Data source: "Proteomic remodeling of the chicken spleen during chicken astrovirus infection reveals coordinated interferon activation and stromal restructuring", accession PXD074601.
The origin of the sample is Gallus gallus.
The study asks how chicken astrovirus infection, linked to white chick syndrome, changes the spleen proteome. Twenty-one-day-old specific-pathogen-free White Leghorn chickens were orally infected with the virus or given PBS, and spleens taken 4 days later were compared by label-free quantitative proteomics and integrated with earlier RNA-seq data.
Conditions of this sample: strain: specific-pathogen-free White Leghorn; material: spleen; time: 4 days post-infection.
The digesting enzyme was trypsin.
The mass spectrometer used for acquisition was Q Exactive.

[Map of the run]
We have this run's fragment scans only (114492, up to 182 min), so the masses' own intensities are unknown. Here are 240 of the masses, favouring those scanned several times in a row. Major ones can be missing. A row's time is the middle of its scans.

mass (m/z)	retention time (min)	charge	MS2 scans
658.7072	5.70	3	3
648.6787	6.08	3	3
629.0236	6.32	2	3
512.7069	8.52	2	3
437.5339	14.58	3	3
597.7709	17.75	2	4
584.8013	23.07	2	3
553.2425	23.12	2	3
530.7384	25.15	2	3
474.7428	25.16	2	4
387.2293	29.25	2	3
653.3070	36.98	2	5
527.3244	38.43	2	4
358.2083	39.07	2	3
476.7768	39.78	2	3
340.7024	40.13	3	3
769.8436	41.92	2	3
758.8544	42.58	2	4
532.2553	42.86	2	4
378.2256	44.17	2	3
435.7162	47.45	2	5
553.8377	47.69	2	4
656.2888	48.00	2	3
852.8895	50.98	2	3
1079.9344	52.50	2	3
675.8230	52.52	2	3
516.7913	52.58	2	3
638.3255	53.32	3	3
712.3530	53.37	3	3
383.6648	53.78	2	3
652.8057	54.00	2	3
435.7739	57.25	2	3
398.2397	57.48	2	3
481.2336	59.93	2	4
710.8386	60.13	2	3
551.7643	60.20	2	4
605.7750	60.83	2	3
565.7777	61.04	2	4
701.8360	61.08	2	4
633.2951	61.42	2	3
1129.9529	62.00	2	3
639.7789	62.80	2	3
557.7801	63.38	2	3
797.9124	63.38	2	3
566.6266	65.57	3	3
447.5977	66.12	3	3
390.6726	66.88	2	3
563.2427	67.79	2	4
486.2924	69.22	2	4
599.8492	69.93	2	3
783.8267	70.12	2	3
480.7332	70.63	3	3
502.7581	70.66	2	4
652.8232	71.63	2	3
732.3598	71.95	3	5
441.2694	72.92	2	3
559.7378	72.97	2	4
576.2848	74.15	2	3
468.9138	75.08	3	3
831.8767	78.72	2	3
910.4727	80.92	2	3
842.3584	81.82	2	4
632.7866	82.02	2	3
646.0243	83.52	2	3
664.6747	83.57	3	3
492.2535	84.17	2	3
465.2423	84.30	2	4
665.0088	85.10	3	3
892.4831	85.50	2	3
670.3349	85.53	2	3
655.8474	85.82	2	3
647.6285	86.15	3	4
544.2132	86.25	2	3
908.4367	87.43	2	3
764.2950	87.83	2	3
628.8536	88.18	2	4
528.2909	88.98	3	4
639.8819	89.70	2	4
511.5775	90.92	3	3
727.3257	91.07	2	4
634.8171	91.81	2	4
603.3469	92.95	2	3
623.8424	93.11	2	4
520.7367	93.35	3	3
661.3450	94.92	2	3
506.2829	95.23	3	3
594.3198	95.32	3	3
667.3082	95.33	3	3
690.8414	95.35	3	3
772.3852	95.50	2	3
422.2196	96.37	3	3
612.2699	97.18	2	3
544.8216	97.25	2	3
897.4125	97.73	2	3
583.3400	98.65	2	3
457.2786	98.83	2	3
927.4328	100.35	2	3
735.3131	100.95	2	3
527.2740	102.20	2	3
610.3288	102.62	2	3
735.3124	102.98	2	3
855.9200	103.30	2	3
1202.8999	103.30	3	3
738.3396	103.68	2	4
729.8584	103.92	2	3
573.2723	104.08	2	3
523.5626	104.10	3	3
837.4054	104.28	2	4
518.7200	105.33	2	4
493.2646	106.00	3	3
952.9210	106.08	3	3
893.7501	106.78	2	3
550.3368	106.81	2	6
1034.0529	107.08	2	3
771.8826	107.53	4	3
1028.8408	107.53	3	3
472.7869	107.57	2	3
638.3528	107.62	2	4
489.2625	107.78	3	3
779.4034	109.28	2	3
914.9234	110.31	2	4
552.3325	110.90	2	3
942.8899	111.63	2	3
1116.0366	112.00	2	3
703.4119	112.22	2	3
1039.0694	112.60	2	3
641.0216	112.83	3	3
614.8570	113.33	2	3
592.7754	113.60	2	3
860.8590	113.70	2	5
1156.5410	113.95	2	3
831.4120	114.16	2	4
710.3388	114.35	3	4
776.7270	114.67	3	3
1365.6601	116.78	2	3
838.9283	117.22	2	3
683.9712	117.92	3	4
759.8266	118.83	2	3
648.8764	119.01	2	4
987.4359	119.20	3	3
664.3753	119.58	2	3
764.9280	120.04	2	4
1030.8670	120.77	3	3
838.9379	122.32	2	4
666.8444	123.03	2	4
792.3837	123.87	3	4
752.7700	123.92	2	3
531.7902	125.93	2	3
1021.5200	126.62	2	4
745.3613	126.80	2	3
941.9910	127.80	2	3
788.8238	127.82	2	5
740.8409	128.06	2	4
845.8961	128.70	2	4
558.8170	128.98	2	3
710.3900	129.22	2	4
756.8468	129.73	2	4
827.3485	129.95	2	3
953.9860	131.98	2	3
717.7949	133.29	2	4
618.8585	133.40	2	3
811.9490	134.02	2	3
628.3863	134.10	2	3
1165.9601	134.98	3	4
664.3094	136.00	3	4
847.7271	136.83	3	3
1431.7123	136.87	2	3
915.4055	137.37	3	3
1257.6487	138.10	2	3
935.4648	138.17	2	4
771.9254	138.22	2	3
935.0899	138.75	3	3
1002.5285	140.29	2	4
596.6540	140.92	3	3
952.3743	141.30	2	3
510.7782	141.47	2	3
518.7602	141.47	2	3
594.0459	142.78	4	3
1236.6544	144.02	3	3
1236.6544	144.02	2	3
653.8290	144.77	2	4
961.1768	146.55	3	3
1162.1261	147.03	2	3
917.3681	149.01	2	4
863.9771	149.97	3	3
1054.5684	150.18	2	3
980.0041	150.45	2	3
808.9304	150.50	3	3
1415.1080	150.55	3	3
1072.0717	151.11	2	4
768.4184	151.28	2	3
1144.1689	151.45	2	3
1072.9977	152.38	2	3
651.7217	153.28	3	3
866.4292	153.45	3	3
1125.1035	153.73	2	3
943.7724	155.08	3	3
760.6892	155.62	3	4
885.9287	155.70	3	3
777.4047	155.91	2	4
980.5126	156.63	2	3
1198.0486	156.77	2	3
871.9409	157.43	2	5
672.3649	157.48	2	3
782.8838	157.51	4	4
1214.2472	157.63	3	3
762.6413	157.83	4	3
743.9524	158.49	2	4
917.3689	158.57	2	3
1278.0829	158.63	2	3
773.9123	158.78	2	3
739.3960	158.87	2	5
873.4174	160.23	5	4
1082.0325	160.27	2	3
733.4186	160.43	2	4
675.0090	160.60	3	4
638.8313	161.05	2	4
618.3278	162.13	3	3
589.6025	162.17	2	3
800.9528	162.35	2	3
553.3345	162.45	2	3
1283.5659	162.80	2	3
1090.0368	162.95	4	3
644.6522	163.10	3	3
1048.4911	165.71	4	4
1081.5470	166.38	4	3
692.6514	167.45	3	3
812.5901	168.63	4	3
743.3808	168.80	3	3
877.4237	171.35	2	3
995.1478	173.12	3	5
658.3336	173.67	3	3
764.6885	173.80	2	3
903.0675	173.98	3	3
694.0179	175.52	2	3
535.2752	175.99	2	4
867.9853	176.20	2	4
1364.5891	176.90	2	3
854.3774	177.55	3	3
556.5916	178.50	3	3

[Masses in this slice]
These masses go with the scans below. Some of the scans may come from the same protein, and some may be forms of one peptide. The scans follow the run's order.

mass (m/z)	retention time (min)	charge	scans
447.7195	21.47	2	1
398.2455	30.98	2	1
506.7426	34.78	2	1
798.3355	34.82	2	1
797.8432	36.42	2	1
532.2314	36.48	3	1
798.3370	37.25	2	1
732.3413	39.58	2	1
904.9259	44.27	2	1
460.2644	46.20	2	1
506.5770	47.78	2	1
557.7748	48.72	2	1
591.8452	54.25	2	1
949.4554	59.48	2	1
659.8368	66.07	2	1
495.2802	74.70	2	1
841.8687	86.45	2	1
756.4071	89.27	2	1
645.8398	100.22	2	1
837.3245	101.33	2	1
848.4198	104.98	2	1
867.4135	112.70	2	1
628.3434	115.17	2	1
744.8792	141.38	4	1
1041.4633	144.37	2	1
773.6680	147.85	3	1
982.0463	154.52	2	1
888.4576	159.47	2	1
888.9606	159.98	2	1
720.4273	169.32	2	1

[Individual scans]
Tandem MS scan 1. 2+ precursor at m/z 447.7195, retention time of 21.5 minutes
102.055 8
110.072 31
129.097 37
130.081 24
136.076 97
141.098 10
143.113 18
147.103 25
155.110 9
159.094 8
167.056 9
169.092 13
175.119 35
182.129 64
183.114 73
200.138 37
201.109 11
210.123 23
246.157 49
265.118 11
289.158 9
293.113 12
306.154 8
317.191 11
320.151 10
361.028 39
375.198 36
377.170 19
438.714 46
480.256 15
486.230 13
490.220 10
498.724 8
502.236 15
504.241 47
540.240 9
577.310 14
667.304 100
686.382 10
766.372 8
Possible sequences:
* QVYEEAR (0.99)
From: Transcription factor A, mitochondrial (Q8UUJ6)
Annotation:
immonium E	102.055
immonium Y	136.076
y1	175.119
a2	200.138
b2-H2O	210.123
y2	246.157
internal-YE-CO	265.118
internal-YE	293.113
y3	375.198
precursor-H2O^2	438.714
y4-H2O	486.230
y4	504.241
y5	667.304
y6	766.372

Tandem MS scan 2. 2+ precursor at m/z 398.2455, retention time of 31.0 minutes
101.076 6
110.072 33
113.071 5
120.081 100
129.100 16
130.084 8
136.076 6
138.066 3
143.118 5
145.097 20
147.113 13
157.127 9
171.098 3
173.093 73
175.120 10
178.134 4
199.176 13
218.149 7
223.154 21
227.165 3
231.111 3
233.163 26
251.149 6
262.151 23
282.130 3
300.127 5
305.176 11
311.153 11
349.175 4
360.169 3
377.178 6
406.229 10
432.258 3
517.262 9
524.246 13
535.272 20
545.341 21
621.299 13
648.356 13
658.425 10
Possible sequences:
* HILSVAR (0.95)
From: Porphobilinogen deaminase (HMBS, A0A8V0ZS97)
Annotation:
immonium H	110.072
y1	175.120
a2	223.154
b2	251.149
y4	432.258
y5	545.341
y6	658.425

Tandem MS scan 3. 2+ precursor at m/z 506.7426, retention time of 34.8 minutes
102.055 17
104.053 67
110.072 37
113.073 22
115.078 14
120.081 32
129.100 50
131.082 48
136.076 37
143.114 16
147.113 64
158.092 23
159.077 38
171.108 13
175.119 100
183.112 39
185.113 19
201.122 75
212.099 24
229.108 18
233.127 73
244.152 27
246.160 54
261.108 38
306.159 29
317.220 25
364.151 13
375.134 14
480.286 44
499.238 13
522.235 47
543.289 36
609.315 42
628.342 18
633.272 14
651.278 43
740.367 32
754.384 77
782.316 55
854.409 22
Possible sequences:
* ASNMEYAVK (0.99)
From: Ribosomal protein S6 kinase (RPS6KA3, A0A1D5NWT4)
Annotation:
immonium E	102.055
immonium M	104.053
a2	131.082
immonium Y	136.076
y1	147.113
b2	159.077
y3	317.220
internal-EYA	364.151
internal-NME	375.134
y4	480.286
y6	740.367
y7	854.409

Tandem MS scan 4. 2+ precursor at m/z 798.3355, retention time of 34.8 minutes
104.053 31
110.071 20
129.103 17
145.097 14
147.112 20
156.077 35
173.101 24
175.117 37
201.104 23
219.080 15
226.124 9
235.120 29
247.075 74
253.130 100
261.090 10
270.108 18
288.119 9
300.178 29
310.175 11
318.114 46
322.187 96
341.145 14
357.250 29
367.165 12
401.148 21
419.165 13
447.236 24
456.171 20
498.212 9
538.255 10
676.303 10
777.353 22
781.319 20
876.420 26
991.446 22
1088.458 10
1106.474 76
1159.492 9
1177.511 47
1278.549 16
Possible sequences:
* MDATAN[Deamidated]DVTNDHYK (0.99)
From: Protein disulfide-isomerase A4 (PDIA4, A0A8V0XTG7)
Annotation:
immonium M	104.053
immonium H	110.071
y1-H2O	129.103
y1	147.112
a2	219.080
b2	247.075
internal-DAT-H2O	270.108
internal-DAT	288.119
y2	310.175
b3	318.114
b4-H2O	401.148
y3	447.236
y5	676.303
y6	777.353
y7	876.420
y8	991.446
y9-H2O	1088.458
y9	1106.474
y10-H2O	1159.492
y10	1177.511
y11	1278.549

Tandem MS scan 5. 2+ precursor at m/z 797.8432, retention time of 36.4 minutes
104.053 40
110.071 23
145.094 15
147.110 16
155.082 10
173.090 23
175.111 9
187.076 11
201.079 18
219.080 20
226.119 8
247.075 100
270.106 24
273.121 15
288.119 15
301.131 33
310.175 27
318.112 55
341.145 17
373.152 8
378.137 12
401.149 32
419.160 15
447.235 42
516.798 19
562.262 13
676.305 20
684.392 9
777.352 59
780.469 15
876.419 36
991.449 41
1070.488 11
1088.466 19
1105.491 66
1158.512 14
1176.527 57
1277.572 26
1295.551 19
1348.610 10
Compared with scan 4, this peptide measures about 0.98 Da lighter. The peaks in common include scan 4's b3, y1, y2, y3, y5, y6, y7 and y8. Moved by the same mass: that scan's y9 to 1105.491, y10 to 1176.527, y11 to 1277.572.
Possible sequences:
* MDATANDVTNDHYK (0.99)
From: Protein disulfide-isomerase A4 (PDIA4, A0A8V0XTG7)
Annotation:
immonium M	104.053
immonium H	110.071
y1	147.110
internal-AT-H2O	155.082
internal-AT	173.090
a2	219.080
b2	247.075
internal-DAT-H2O	270.106
internal-DAT	288.119
internal-HY	301.131
y2	310.175
b3	318.112
b4-H2O	401.149
b4	419.160
y3	447.235
y4	562.262
y5	676.305
y6	777.352
y7	876.419
y8	991.449
y9-NH3	1088.466
y9	1105.491
y10-H2O	1158.512
y10	1176.527
y11	1277.572
y12	1348.610

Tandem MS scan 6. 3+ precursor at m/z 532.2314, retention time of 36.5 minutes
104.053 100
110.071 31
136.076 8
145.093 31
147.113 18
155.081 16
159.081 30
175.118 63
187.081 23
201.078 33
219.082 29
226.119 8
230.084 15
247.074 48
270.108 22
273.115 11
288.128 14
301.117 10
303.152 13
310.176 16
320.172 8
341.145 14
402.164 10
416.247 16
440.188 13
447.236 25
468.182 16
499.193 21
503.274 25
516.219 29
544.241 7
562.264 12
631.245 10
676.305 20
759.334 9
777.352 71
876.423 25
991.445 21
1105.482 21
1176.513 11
Same neutral mass as scan 5, in a different charge state and at about the same time. Shared peaks include that scan's y3, y4, y5, y6, y7, y8, y9 and y10.
Possible sequences:
* MDATANDVTNDHYK (0.99)
From: Protein disulfide-isomerase A4 (PDIA4, A0A8V0XTG7)
Annotation:
immonium M	104.053
immonium H	110.071
immonium Y	136.076
y1	147.113
a2	219.082
b2	247.074
y2	310.176
internal-TAND	402.164
y3	447.236
internal-TNDH	468.182
y4-H2O	544.241
y4	562.264
y5	676.305
y6-H2O	759.334
y6	777.352
y7	876.423
y8	991.445
y9	1105.482
y10	1176.513

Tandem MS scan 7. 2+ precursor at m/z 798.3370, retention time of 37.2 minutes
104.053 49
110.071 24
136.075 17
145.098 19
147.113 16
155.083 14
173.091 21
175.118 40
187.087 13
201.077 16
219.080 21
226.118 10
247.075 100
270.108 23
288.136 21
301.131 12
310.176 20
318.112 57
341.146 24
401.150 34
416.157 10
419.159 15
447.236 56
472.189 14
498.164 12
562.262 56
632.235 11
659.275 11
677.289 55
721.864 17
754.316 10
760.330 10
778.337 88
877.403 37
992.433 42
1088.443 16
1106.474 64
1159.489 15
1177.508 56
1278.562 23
Same precursor as scan 4, but 2 min later. A modification may sit on another residue here, which would move the fragments between the two sites. Shared peaks include scan 4's b2, b3, y1, y2, y3, y9, y10 and y11.
Possible sequences:
* MDATANDVTN[Deamidated]DHYK (0.99)
From: Protein disulfide-isomerase A4 (PDIA4, A0A8V0XTG7)
Annotation:
immonium M	104.053
immonium H	110.071
immonium Y	136.075
internal-AT-CO	145.098
y1	147.113
internal-AT-H2O	155.083
internal-AT	173.091
a2	219.080
b2	247.075
internal-HY	301.131
y2	310.176
b3	318.112
b4-H2O	401.150
internal-DHY	416.157
b4	419.159
y3	447.236
b5-H2O	472.189
y4	562.262
y5-H2O	659.275
y5	677.289
y6-H2O	760.330
y6	778.337
y7	877.403
y8	992.433
y9	1106.474
y10	1177.508
y11	1278.562

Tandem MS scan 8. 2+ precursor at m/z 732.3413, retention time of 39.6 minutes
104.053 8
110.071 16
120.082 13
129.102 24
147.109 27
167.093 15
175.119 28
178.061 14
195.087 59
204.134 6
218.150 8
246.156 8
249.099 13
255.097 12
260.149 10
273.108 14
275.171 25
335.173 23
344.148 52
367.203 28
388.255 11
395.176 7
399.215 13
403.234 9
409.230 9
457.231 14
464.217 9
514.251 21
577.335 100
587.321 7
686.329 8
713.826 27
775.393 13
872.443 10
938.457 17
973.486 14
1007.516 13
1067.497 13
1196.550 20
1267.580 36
Possible sequences:
* ETMQTSVNYPHR via the M+1 peak (0.80)
* anything else (0.20)
From: Porphobilinogen deaminase (HMBS, A0A8V0ZS97), if the peptide is right
Annotation:
immonium M	104.053
immonium H	110.071
y1	175.119
y3	409.230
y5	686.329
y7	872.443
y8	973.486

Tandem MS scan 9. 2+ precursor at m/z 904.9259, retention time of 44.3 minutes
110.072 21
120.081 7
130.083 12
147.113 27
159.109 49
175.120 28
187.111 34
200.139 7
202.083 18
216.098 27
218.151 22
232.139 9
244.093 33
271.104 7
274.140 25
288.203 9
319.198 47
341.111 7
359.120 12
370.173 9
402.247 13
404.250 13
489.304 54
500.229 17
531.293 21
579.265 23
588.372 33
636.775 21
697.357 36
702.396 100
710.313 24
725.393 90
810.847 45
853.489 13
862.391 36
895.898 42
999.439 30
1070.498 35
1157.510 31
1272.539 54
Possible sequences:
* NEDGPNDDVQHVGITAK (0.99)
From: Porphobilinogen deaminase (HMBS, A0A8V0ZS97)
Annotation:
immonium H	110.072
y1	147.113
y2-H2O	200.139
a2	216.098
y2	218.151
b2	244.093
y3	319.198
b3-H2O	341.111
b3	359.120
y5	489.304
y6	588.372
y13^2	697.357
y8	853.489

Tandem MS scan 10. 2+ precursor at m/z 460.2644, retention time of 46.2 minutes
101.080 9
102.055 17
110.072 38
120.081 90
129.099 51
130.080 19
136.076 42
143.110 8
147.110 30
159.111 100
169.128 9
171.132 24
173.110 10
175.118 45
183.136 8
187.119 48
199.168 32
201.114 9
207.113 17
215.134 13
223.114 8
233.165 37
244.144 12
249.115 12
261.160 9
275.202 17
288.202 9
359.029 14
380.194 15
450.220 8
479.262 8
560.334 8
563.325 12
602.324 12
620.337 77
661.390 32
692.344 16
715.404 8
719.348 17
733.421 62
Possible sequences:
* SVIGTSSLR (0.99)
From: Porphobilinogen deaminase (HMBS, A0A8V0ZS97)
Annotation:
a2	159.111
y1	175.118
y2	288.202
y5	563.325
y6-H2O	602.324
y6	620.337
y7-H2O	715.404
y7	733.421

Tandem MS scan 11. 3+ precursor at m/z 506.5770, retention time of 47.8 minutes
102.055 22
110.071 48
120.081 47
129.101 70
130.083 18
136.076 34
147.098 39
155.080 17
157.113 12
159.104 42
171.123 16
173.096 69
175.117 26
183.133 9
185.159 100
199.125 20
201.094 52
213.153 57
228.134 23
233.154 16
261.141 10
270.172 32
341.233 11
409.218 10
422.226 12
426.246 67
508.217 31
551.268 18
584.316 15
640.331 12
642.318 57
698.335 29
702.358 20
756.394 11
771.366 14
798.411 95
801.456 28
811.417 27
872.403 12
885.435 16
Possible sequences: not identified

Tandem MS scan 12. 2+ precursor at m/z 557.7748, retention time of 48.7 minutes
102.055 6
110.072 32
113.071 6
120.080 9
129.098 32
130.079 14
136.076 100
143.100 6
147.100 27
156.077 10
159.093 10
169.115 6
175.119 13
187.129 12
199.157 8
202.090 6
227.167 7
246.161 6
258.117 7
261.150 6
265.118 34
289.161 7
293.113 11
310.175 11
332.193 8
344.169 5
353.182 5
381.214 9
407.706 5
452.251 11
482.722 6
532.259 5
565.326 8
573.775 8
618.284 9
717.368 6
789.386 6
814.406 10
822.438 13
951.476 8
Possible sequences:
* YEEQLAAYK (0.99)
From: Transcription factor A, mitochondrial (Q8UUJ6)
Annotation:
immonium E	102.055
immonium Y	136.076
a2	265.118
b2	293.113
y2	310.175
y3	381.214
y4	452.251
y7	822.438
y8	951.476

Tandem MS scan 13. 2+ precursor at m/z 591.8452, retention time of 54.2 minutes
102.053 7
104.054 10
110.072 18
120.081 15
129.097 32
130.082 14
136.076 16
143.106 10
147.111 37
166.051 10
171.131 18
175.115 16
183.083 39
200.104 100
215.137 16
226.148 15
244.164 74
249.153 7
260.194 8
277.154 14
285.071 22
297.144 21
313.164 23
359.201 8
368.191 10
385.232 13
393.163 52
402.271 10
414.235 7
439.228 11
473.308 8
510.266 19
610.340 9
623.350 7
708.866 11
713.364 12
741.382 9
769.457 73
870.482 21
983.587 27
Possible sequences:
* AQLTPAQAAALK (0.99)
From: Transcription factor A, mitochondrial (Q8UUJ6)
Annotation:
y1	147.111
b2	200.104
y2	260.194
internal-PAQA	368.191
y8^2	385.232
y4	402.271
b4	414.235
internal-PAQAA	439.228
y5	473.308
internal-PAQAAA	510.266
y8	769.457
y10	983.587

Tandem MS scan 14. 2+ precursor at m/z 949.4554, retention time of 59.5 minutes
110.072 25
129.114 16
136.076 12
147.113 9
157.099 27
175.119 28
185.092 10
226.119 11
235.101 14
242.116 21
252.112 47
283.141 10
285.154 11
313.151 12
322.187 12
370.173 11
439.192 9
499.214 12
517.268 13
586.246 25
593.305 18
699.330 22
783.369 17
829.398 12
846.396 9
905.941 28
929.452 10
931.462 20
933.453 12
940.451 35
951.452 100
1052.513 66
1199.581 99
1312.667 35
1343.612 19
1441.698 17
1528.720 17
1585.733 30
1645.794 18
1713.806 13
Possible sequences:
* SPGAGSEIFTPAHEENVR (0.99)
From: Mapk-regulated corepressor-interacting protein 1 (MCRIP1, Q5ZIU1)
Annotation:
immonium H	110.072
immonium R	129.114
a2	157.099
y1	175.119
b2	185.092
internal-PGA	226.119
b3	242.116
internal-PGAG	283.141
a4	285.154
b4	313.151
b5	370.173
b6-H2O	439.192
internal-PGAGSE	499.214
y4	517.268
b7	586.246
b8	699.330
y6	783.369
b9	846.396
y17^2	905.941
b10-H2O	929.452
y8-H2O	933.453
precursor-H2O^2	940.451
y8	951.452
y9	1052.513
y10	1199.581
y11	1312.667
y12	1441.698
y13	1528.720
y14	1585.733
y16	1713.806

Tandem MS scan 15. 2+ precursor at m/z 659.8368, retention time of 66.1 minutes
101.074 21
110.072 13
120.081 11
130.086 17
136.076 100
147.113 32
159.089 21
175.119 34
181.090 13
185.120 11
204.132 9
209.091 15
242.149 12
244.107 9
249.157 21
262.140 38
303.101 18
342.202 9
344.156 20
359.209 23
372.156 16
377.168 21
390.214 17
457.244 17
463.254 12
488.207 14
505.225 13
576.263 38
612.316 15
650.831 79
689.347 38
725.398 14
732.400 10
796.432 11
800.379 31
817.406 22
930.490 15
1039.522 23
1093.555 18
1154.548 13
Possible sequences:
* QPYLQLAQDDK (0.99)
From: Transcription factor A, mitochondrial (Q8UUJ6)
Annotation:
y1-NH3	130.086
immonium Y	136.076
y1	147.113
b2-NH3	209.091
internal-LQ	242.149
y2	262.140
b3-NH3	372.156
y3	377.168
y4	505.225
y5	576.263
b5-H2O	612.316
precursor-H2O^2	650.831
y6	689.347
b6-H2O	725.398
b7-H2O	796.432
y7-NH3	800.379
y7	817.406
y8	930.490
b9-H2O	1039.522
y9	1093.555
b10-H2O	1154.548

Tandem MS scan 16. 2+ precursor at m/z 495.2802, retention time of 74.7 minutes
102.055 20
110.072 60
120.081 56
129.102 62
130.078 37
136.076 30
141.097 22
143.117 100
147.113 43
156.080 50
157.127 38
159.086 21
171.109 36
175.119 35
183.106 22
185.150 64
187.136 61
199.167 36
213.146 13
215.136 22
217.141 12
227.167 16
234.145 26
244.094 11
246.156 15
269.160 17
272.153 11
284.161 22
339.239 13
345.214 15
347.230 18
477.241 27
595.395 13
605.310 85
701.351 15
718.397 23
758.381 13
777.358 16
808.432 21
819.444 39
Possible sequences:
* GLTIEELSK (0.99)
From: Large ribosomal subunit protein mL42 (MRPL42, F1NWY7)
Annotation:
immonium E	102.055
y1-H2O	129.102
a2	143.117
y1	147.113
b2	171.109
y2	234.145
y3	347.230
y5	605.310
y6	718.397
y7	819.444

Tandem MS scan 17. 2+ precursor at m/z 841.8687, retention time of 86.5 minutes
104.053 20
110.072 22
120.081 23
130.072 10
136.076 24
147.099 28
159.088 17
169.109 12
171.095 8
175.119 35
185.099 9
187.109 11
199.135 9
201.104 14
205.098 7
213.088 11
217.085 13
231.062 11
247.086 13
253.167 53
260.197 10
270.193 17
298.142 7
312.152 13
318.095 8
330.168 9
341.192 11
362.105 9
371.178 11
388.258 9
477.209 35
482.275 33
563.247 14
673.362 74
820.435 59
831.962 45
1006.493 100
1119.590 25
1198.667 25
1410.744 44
Possible sequences:
* MDDDSLGEFPVTNSR (0.90)
From: Zinc finger protein ubi-d4 (REQ, P58268)
Annotation:
immonium M	104.053
immonium F	120.081
y1	175.119
internal-DDS	318.095
b3	362.105
y6	673.362
y7	820.435
y9	1006.493
y10	1119.590

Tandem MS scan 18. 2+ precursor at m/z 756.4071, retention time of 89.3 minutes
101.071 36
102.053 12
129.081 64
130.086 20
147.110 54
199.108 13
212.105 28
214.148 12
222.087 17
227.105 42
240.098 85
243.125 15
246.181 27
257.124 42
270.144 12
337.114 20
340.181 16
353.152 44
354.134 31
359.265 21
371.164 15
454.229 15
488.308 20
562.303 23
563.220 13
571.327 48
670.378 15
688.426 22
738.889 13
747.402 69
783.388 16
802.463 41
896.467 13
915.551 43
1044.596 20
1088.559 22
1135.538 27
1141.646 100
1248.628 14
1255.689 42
Possible sequences:
* QQNPELNSLELVK (0.99)
From: Transcription factor A, mitochondrial (Q8UUJ6)
Annotation:
a1	101.071
y1-NH3	130.086
y1	147.110
internal-NP	212.105
b2-NH3	240.098
y2	246.181
b2	257.124
y3	359.265
b3	371.164
internal-NPEL	454.229
y4	488.308
y10^2	571.327
y6	688.426
precursor-H2O^2	747.402
y7	802.463
y8	915.551
y9	1044.596
b10-H2O	1135.538
y10	1141.646
b11-H2O	1248.628
y11	1255.689

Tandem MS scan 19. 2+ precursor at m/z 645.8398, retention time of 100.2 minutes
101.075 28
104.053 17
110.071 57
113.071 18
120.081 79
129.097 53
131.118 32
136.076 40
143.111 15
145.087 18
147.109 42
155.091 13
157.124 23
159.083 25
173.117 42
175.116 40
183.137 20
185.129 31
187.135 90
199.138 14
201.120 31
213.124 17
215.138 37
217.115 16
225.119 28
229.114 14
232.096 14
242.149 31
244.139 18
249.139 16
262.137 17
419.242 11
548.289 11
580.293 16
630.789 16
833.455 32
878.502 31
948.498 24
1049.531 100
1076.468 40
Possible sequences:
* IQTDSVVEMLR (0.99)
From: Porphobilinogen deaminase (HMBS, A0A8V0ZS97)
Annotation:
immonium M	104.053
y1	175.116
b2-NH3	225.119
b2	242.149
y3	419.242
y4	548.289
y10-H2O^2	580.293
y7	833.455
y8	948.498
y9	1049.531

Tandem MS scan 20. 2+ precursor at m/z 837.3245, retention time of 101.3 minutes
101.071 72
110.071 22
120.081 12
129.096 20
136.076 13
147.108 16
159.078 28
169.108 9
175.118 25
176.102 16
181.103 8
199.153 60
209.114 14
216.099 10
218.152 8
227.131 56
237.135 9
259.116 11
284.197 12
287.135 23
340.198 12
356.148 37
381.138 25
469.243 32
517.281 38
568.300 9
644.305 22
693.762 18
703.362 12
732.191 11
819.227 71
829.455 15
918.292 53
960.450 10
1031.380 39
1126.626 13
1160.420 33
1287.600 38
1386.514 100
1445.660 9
Possible sequences:
* TGQPEELVSC[Methylthio]SDC[Methylthio]GR via the M+1 peak (0.99)
From: Zinc finger protein ubi-d4 (REQ, P58268)
Annotation:
immonium Q	101.071
b2	159.078
y1	175.118
b3	287.135
y3	381.138
internal-PEELV	568.300
y12^2	693.762
y6	732.191
y7	819.227
y8	918.292
y9	1031.380
y10	1160.420
y12	1386.514

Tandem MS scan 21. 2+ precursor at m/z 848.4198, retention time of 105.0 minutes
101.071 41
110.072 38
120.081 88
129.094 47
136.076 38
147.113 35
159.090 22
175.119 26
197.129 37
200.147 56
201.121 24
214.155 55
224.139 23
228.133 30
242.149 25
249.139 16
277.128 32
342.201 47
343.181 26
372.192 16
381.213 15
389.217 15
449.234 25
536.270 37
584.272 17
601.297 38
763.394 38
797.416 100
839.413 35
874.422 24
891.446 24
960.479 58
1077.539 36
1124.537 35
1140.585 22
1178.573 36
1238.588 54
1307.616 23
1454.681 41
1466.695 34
Possible sequences:
* QLFETWQNLSSSQK (0.99)
From: Transcription factor A, mitochondrial (Q8UUJ6)
Annotation:
a1	101.071
immonium F	120.081
y1	147.113
immonium W	159.090
internal-LS	201.121
a2	214.155
b2-H2O	224.139
internal-NL	228.133
b2	242.149
b3-NH3	372.192
b3	389.217
y4	449.234
y5	536.270
b5-H2O	601.297
y7	763.394
precursor-H2O^2	839.413
y8-NH3	874.422
y8	891.446
y9	1077.539
y10	1178.573
y11	1307.616
y12	1454.681

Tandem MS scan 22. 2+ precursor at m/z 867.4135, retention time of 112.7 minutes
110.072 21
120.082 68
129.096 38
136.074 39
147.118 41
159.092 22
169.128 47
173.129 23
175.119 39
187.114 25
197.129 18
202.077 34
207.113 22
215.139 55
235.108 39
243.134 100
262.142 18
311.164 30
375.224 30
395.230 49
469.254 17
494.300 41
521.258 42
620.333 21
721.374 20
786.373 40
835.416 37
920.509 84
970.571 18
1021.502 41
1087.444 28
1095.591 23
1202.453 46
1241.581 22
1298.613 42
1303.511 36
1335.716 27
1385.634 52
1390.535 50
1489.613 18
Possible sequences:
* FSLSGGYWNTVSDTAK via the M+1 peak (0.99)
From: Ribosomal protein S6 kinase (RPS6KA3, A0A1D5NWT4)
Annotation:
immonium F	120.082
immonium Y	136.074
immonium W	159.092
a2	207.113
b2	235.108
y5	521.258
y6	620.333
y7	721.374
y8	835.416
y9	1021.502
y11	1241.581
y12	1298.613
y13	1385.634

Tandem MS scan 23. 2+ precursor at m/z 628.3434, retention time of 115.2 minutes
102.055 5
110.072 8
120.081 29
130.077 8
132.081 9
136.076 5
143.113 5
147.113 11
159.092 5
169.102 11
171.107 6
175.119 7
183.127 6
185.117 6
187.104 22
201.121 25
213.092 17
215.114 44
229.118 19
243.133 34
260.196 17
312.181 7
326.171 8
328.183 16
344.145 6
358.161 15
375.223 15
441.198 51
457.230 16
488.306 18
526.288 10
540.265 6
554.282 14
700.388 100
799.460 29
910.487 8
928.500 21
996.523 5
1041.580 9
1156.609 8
Possible sequences:
* TFKM[Oxidation]MLDLLK (0.50)
* anything else (0.50)
Annotation:
immonium F	120.081
y1	147.113
y2	260.196
y4	488.306

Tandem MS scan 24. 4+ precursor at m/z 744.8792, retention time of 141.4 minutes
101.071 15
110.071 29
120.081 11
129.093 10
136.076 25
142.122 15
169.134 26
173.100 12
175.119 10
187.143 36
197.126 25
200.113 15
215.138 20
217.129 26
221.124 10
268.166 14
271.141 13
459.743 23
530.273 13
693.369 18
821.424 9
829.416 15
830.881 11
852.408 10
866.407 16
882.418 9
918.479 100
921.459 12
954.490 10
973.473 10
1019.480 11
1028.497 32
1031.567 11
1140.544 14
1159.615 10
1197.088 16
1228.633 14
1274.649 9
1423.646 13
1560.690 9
Possible sequences:
* LTAAQVLSHPWIVHC[Methylthio]DQLPQYQLNR (0.99)
From: Ribosomal protein S6 kinase (RPS6KA3, A0A1D5NWT4)
Annotation:
immonium Q	101.071
immonium H	110.071
immonium Y	136.076
y1	175.119
a2	187.143
b2-H2O	197.126
b2	215.138
b3-H2O	268.166
internal-AAQ	271.141
y7^2	459.743
y5	693.369
y6	821.424
y7	918.479
y23^3	921.459
b17^2	973.473
y16^2	1028.497
y8	1031.567
y18^2	1140.544
y9	1159.615
y19^2	1197.088
y10	1274.649
y11	1423.646
y12	1560.690

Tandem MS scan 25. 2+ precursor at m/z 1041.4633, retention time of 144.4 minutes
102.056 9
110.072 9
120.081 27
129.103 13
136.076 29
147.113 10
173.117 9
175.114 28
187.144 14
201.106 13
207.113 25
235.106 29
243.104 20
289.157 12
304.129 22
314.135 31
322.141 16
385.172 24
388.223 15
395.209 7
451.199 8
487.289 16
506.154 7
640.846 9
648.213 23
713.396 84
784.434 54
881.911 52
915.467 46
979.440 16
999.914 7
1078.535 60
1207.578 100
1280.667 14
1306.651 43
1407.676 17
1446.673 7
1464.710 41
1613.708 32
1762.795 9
Possible sequences:
* AYSFC[Methylthio]GTVEYMAPEVVNR (0.99)
From: Ribosomal protein S6 kinase (RPS6KA3, A0A1D5NWT4)
Annotation:
immonium E	102.056
immonium F	120.081
immonium Y	136.076
a2	207.113
b2	235.106
y2	289.157
b3-H2O	304.129
b3	322.141
y3	388.223
b4-H2O	451.199
y6	713.396
y7	784.434
y8	915.467
y9	1078.535
y10	1207.578
y11	1306.651
y12	1407.676
y13	1464.710
y14	1613.708

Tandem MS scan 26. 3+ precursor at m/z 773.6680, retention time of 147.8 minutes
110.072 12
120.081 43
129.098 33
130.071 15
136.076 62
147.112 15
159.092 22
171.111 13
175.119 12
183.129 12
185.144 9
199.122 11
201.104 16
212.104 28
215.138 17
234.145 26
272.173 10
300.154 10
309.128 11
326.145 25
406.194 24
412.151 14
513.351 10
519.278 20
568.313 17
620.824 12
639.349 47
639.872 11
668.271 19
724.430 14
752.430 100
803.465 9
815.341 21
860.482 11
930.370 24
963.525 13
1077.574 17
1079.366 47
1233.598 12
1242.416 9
Possible sequences:
* KGPDGLALPNNYC[Methylthio]DFC[Methylthio]LGDSK (0.99)
From: Zinc finger protein ubi-d4 (REQ, P58268)
Annotation:
immonium F	120.081
immonium Y	136.076
y1	147.112
internal-GL	171.111
internal-PN	212.104
y2	234.145
internal-PNN	326.145
y4	406.194
y5	519.278
b6	568.313
b12^2	620.824
b7	639.349
y6	668.271
a8	724.430
b8	752.430
y7	815.341
y8	930.370
b10	963.525
b11	1077.574
y9	1079.366
y10	1242.416

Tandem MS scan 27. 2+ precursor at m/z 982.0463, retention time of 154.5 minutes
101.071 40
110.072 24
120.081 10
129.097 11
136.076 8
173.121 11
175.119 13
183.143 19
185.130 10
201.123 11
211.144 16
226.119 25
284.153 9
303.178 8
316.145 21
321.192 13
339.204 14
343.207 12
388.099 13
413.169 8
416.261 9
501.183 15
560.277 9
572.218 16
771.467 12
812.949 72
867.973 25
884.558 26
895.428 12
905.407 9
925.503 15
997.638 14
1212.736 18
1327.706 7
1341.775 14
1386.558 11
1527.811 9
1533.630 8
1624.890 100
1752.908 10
Possible sequences:
* LPQPGEESQILELLIQR (0.99)
From: Mediator of RNA polymerase II transcription subunit 4 (MED4, A0A1D5P8W2)
Annotation:
immonium Q	101.071
y1	175.119
b2	211.144
internal-PQ	226.119
y2	303.178
b3-H2O	321.192
b3	339.204
internal-PGEE	413.169
y3	416.261
y6	771.467
y14^2	812.949
y15-H2O^2	867.973
y7	884.558
y16^2	925.503
y8	997.638
y10	1212.736
y11	1341.775
y14	1624.890

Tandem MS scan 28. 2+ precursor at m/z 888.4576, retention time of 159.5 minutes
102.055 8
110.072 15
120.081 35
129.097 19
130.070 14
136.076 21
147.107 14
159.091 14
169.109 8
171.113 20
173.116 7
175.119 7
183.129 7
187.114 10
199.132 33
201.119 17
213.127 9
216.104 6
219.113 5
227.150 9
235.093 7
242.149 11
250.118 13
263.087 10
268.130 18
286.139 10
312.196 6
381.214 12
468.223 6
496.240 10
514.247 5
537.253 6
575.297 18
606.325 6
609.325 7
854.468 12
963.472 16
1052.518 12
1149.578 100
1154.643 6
Possible sequences:
* DLPTSLPPGFTIGAIC[Methylthio]K (0.90)
From: Porphobilinogen deaminase (HMBS, A0A8V0ZS97)
Annotation:
immonium F	120.081
internal-IGA	242.149
internal-PTS-H2O	268.130
internal-PTS	286.139
b5-H2O	496.240
b5	514.247
y5	537.253
y11^2	575.297
b6-H2O	609.325
y10	1052.518
y11	1149.578

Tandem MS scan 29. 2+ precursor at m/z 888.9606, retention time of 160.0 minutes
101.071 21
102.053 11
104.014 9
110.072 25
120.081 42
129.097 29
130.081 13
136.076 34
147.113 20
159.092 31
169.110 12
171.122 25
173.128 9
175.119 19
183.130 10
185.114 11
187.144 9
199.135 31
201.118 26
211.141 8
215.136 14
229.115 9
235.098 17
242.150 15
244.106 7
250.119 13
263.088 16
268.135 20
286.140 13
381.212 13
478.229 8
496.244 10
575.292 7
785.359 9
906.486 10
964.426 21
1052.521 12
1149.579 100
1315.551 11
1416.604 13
Possible sequences:
* DLPTSLPPGFTIGAIC[Methylthio]K via the M+1 peak (0.75)
* anything else (0.25)
From: Porphobilinogen deaminase (HMBS, A0A8V0ZS97), if the peptide is right
Annotation:
immonium F	120.081
y1	147.113
b2	229.115
internal-IGA	242.150
internal-PTS	286.140
b5-H2O	496.244
y11^2	575.292
y10	1052.521
y11	1149.579

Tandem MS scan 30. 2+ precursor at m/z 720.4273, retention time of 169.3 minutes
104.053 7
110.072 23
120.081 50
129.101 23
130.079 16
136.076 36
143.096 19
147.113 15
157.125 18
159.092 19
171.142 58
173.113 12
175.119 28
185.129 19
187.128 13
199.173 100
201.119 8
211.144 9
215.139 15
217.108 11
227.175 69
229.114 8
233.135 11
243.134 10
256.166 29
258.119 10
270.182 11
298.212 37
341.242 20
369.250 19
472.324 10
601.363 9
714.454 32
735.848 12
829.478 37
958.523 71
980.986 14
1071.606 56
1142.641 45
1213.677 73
Possible sequences:
* LLAALEDLELLAR (0.99)
From: Mediator of RNA polymerase II transcription subunit 4 (MED4, A0A1D5P8W2)
Annotation:
y1	175.119
internal-LA	185.129
internal-LE-CO	215.139
b2	227.175
internal-LE	243.134
internal-LAA	256.166
b3	298.212
b4	369.250
y4	472.324
y5	601.363
y6	714.454
y7	829.478
y8	958.523
y9	1071.606
y10	1142.641
y11	1213.677

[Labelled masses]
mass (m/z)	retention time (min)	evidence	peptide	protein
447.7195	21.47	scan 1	QVYEEAR	Transcription factor A, mitochondrial (Q8UUJ6)
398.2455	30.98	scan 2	HILSVAR	HMBS
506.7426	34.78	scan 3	ASNMEYAVK	RPS6KA3
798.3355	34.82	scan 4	MDATAN[Deamidated]DVTNDHYK	PDIA4
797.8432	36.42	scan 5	MDATANDVTNDHYK	PDIA4
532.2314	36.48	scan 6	MDATANDVTNDHYK	PDIA4
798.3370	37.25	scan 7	MDATANDVTN[Deamidated]DHYK	PDIA4
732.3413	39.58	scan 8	ETMQTSVNYPHR via the M+1 peak (uncertain)	HMBS, if the peptide is right
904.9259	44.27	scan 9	NEDGPNDDVQHVGITAK	HMBS
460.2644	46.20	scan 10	SVIGTSSLR	HMBS
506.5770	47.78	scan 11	no label	-
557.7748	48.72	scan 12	YEEQLAAYK	Transcription factor A, mitochondrial (Q8UUJ6)
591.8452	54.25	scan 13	AQLTPAQAAALK	Transcription factor A, mitochondrial (Q8UUJ6)
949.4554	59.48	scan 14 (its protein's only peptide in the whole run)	SPGAGSEIFTPAHEENVR	MCRIP1 (rests on one peptide)
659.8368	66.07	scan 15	QPYLQLAQDDK	Transcription factor A, mitochondrial (Q8UUJ6)
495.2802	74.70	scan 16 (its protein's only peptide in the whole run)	GLTIEELSK	MRPL42 (rests on one peptide)
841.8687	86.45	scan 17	MDDDSLGEFPVTNSR	REQ
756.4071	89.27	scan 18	QQNPELNSLELVK	Transcription factor A, mitochondrial (Q8UUJ6)
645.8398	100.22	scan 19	IQTDSVVEMLR	HMBS
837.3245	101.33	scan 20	TGQPEELVSC[Methylthio]SDC[Methylthio]GR via the M+1 peak	REQ
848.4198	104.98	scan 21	QLFETWQNLSSSQK	Transcription factor A, mitochondrial (Q8UUJ6)
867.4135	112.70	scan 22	FSLSGGYWNTVSDTAK via the M+1 peak	RPS6KA3
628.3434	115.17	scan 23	TFKM[Oxidation]MLDLLK (uncertain)	-
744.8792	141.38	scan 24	LTAAQVLSHPWIVHC[Methylthio]DQLPQYQLNR	RPS6KA3
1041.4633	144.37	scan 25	AYSFC[Methylthio]GTVEYMAPEVVNR	RPS6KA3
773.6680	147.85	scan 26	KGPDGLALPNNYC[Methylthio]DFC[Methylthio]LGDSK	REQ
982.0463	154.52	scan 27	LPQPGEESQILELLIQR	MED4
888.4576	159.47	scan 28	DLPTSLPPGFTIGAIC[Methylthio]K	HMBS
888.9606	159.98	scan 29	DLPTSLPPGFTIGAIC[Methylthio]K via the M+1 peak (uncertain)	HMBS, if the peptide is right
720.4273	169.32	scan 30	LLAALEDLELLAR	MED4

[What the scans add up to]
- Scans 1, 12, 13, 15, 18 and 21: 6 peptides of Transcription factor A, mitochondrial (Q8UUJ6). These scans cover residues 67-79, 94-100, 107-127 and 181-205 of its 264 residues.
- Scans 2, 9, 10, 19 and 28: 5 peptides of Porphobilinogen deaminase (HMBS, A0A8V0ZS97). These scans cover residues 30-40, 96-112, 138-146, 301-317 and 345-351 of its 357 residues. Scans 8 and 29 may belong here too.
- Scans 3, 22, 24 and 25: 4 peptides of Ribosomal protein S6 kinase (RPS6KA3, A0A1D5NWT4). These scans cover residues 225-242, 443-451, 638-653 and 668-692 of its 740 residues.
- Scans 17, 20 and 26: 3 peptides of Zinc finger protein ubi-d4 (REQ, P58268). These scans cover residues 138-152, 275-295 and 300-314 of its 405 residues.
- Scans 27 and 30: 2 peptides of Mediator of RNA polymerase II transcription subunit 4 (MED4, A0A1D5P8W2). These scans cover residues 21-33 and 47-63 of its 261 residues.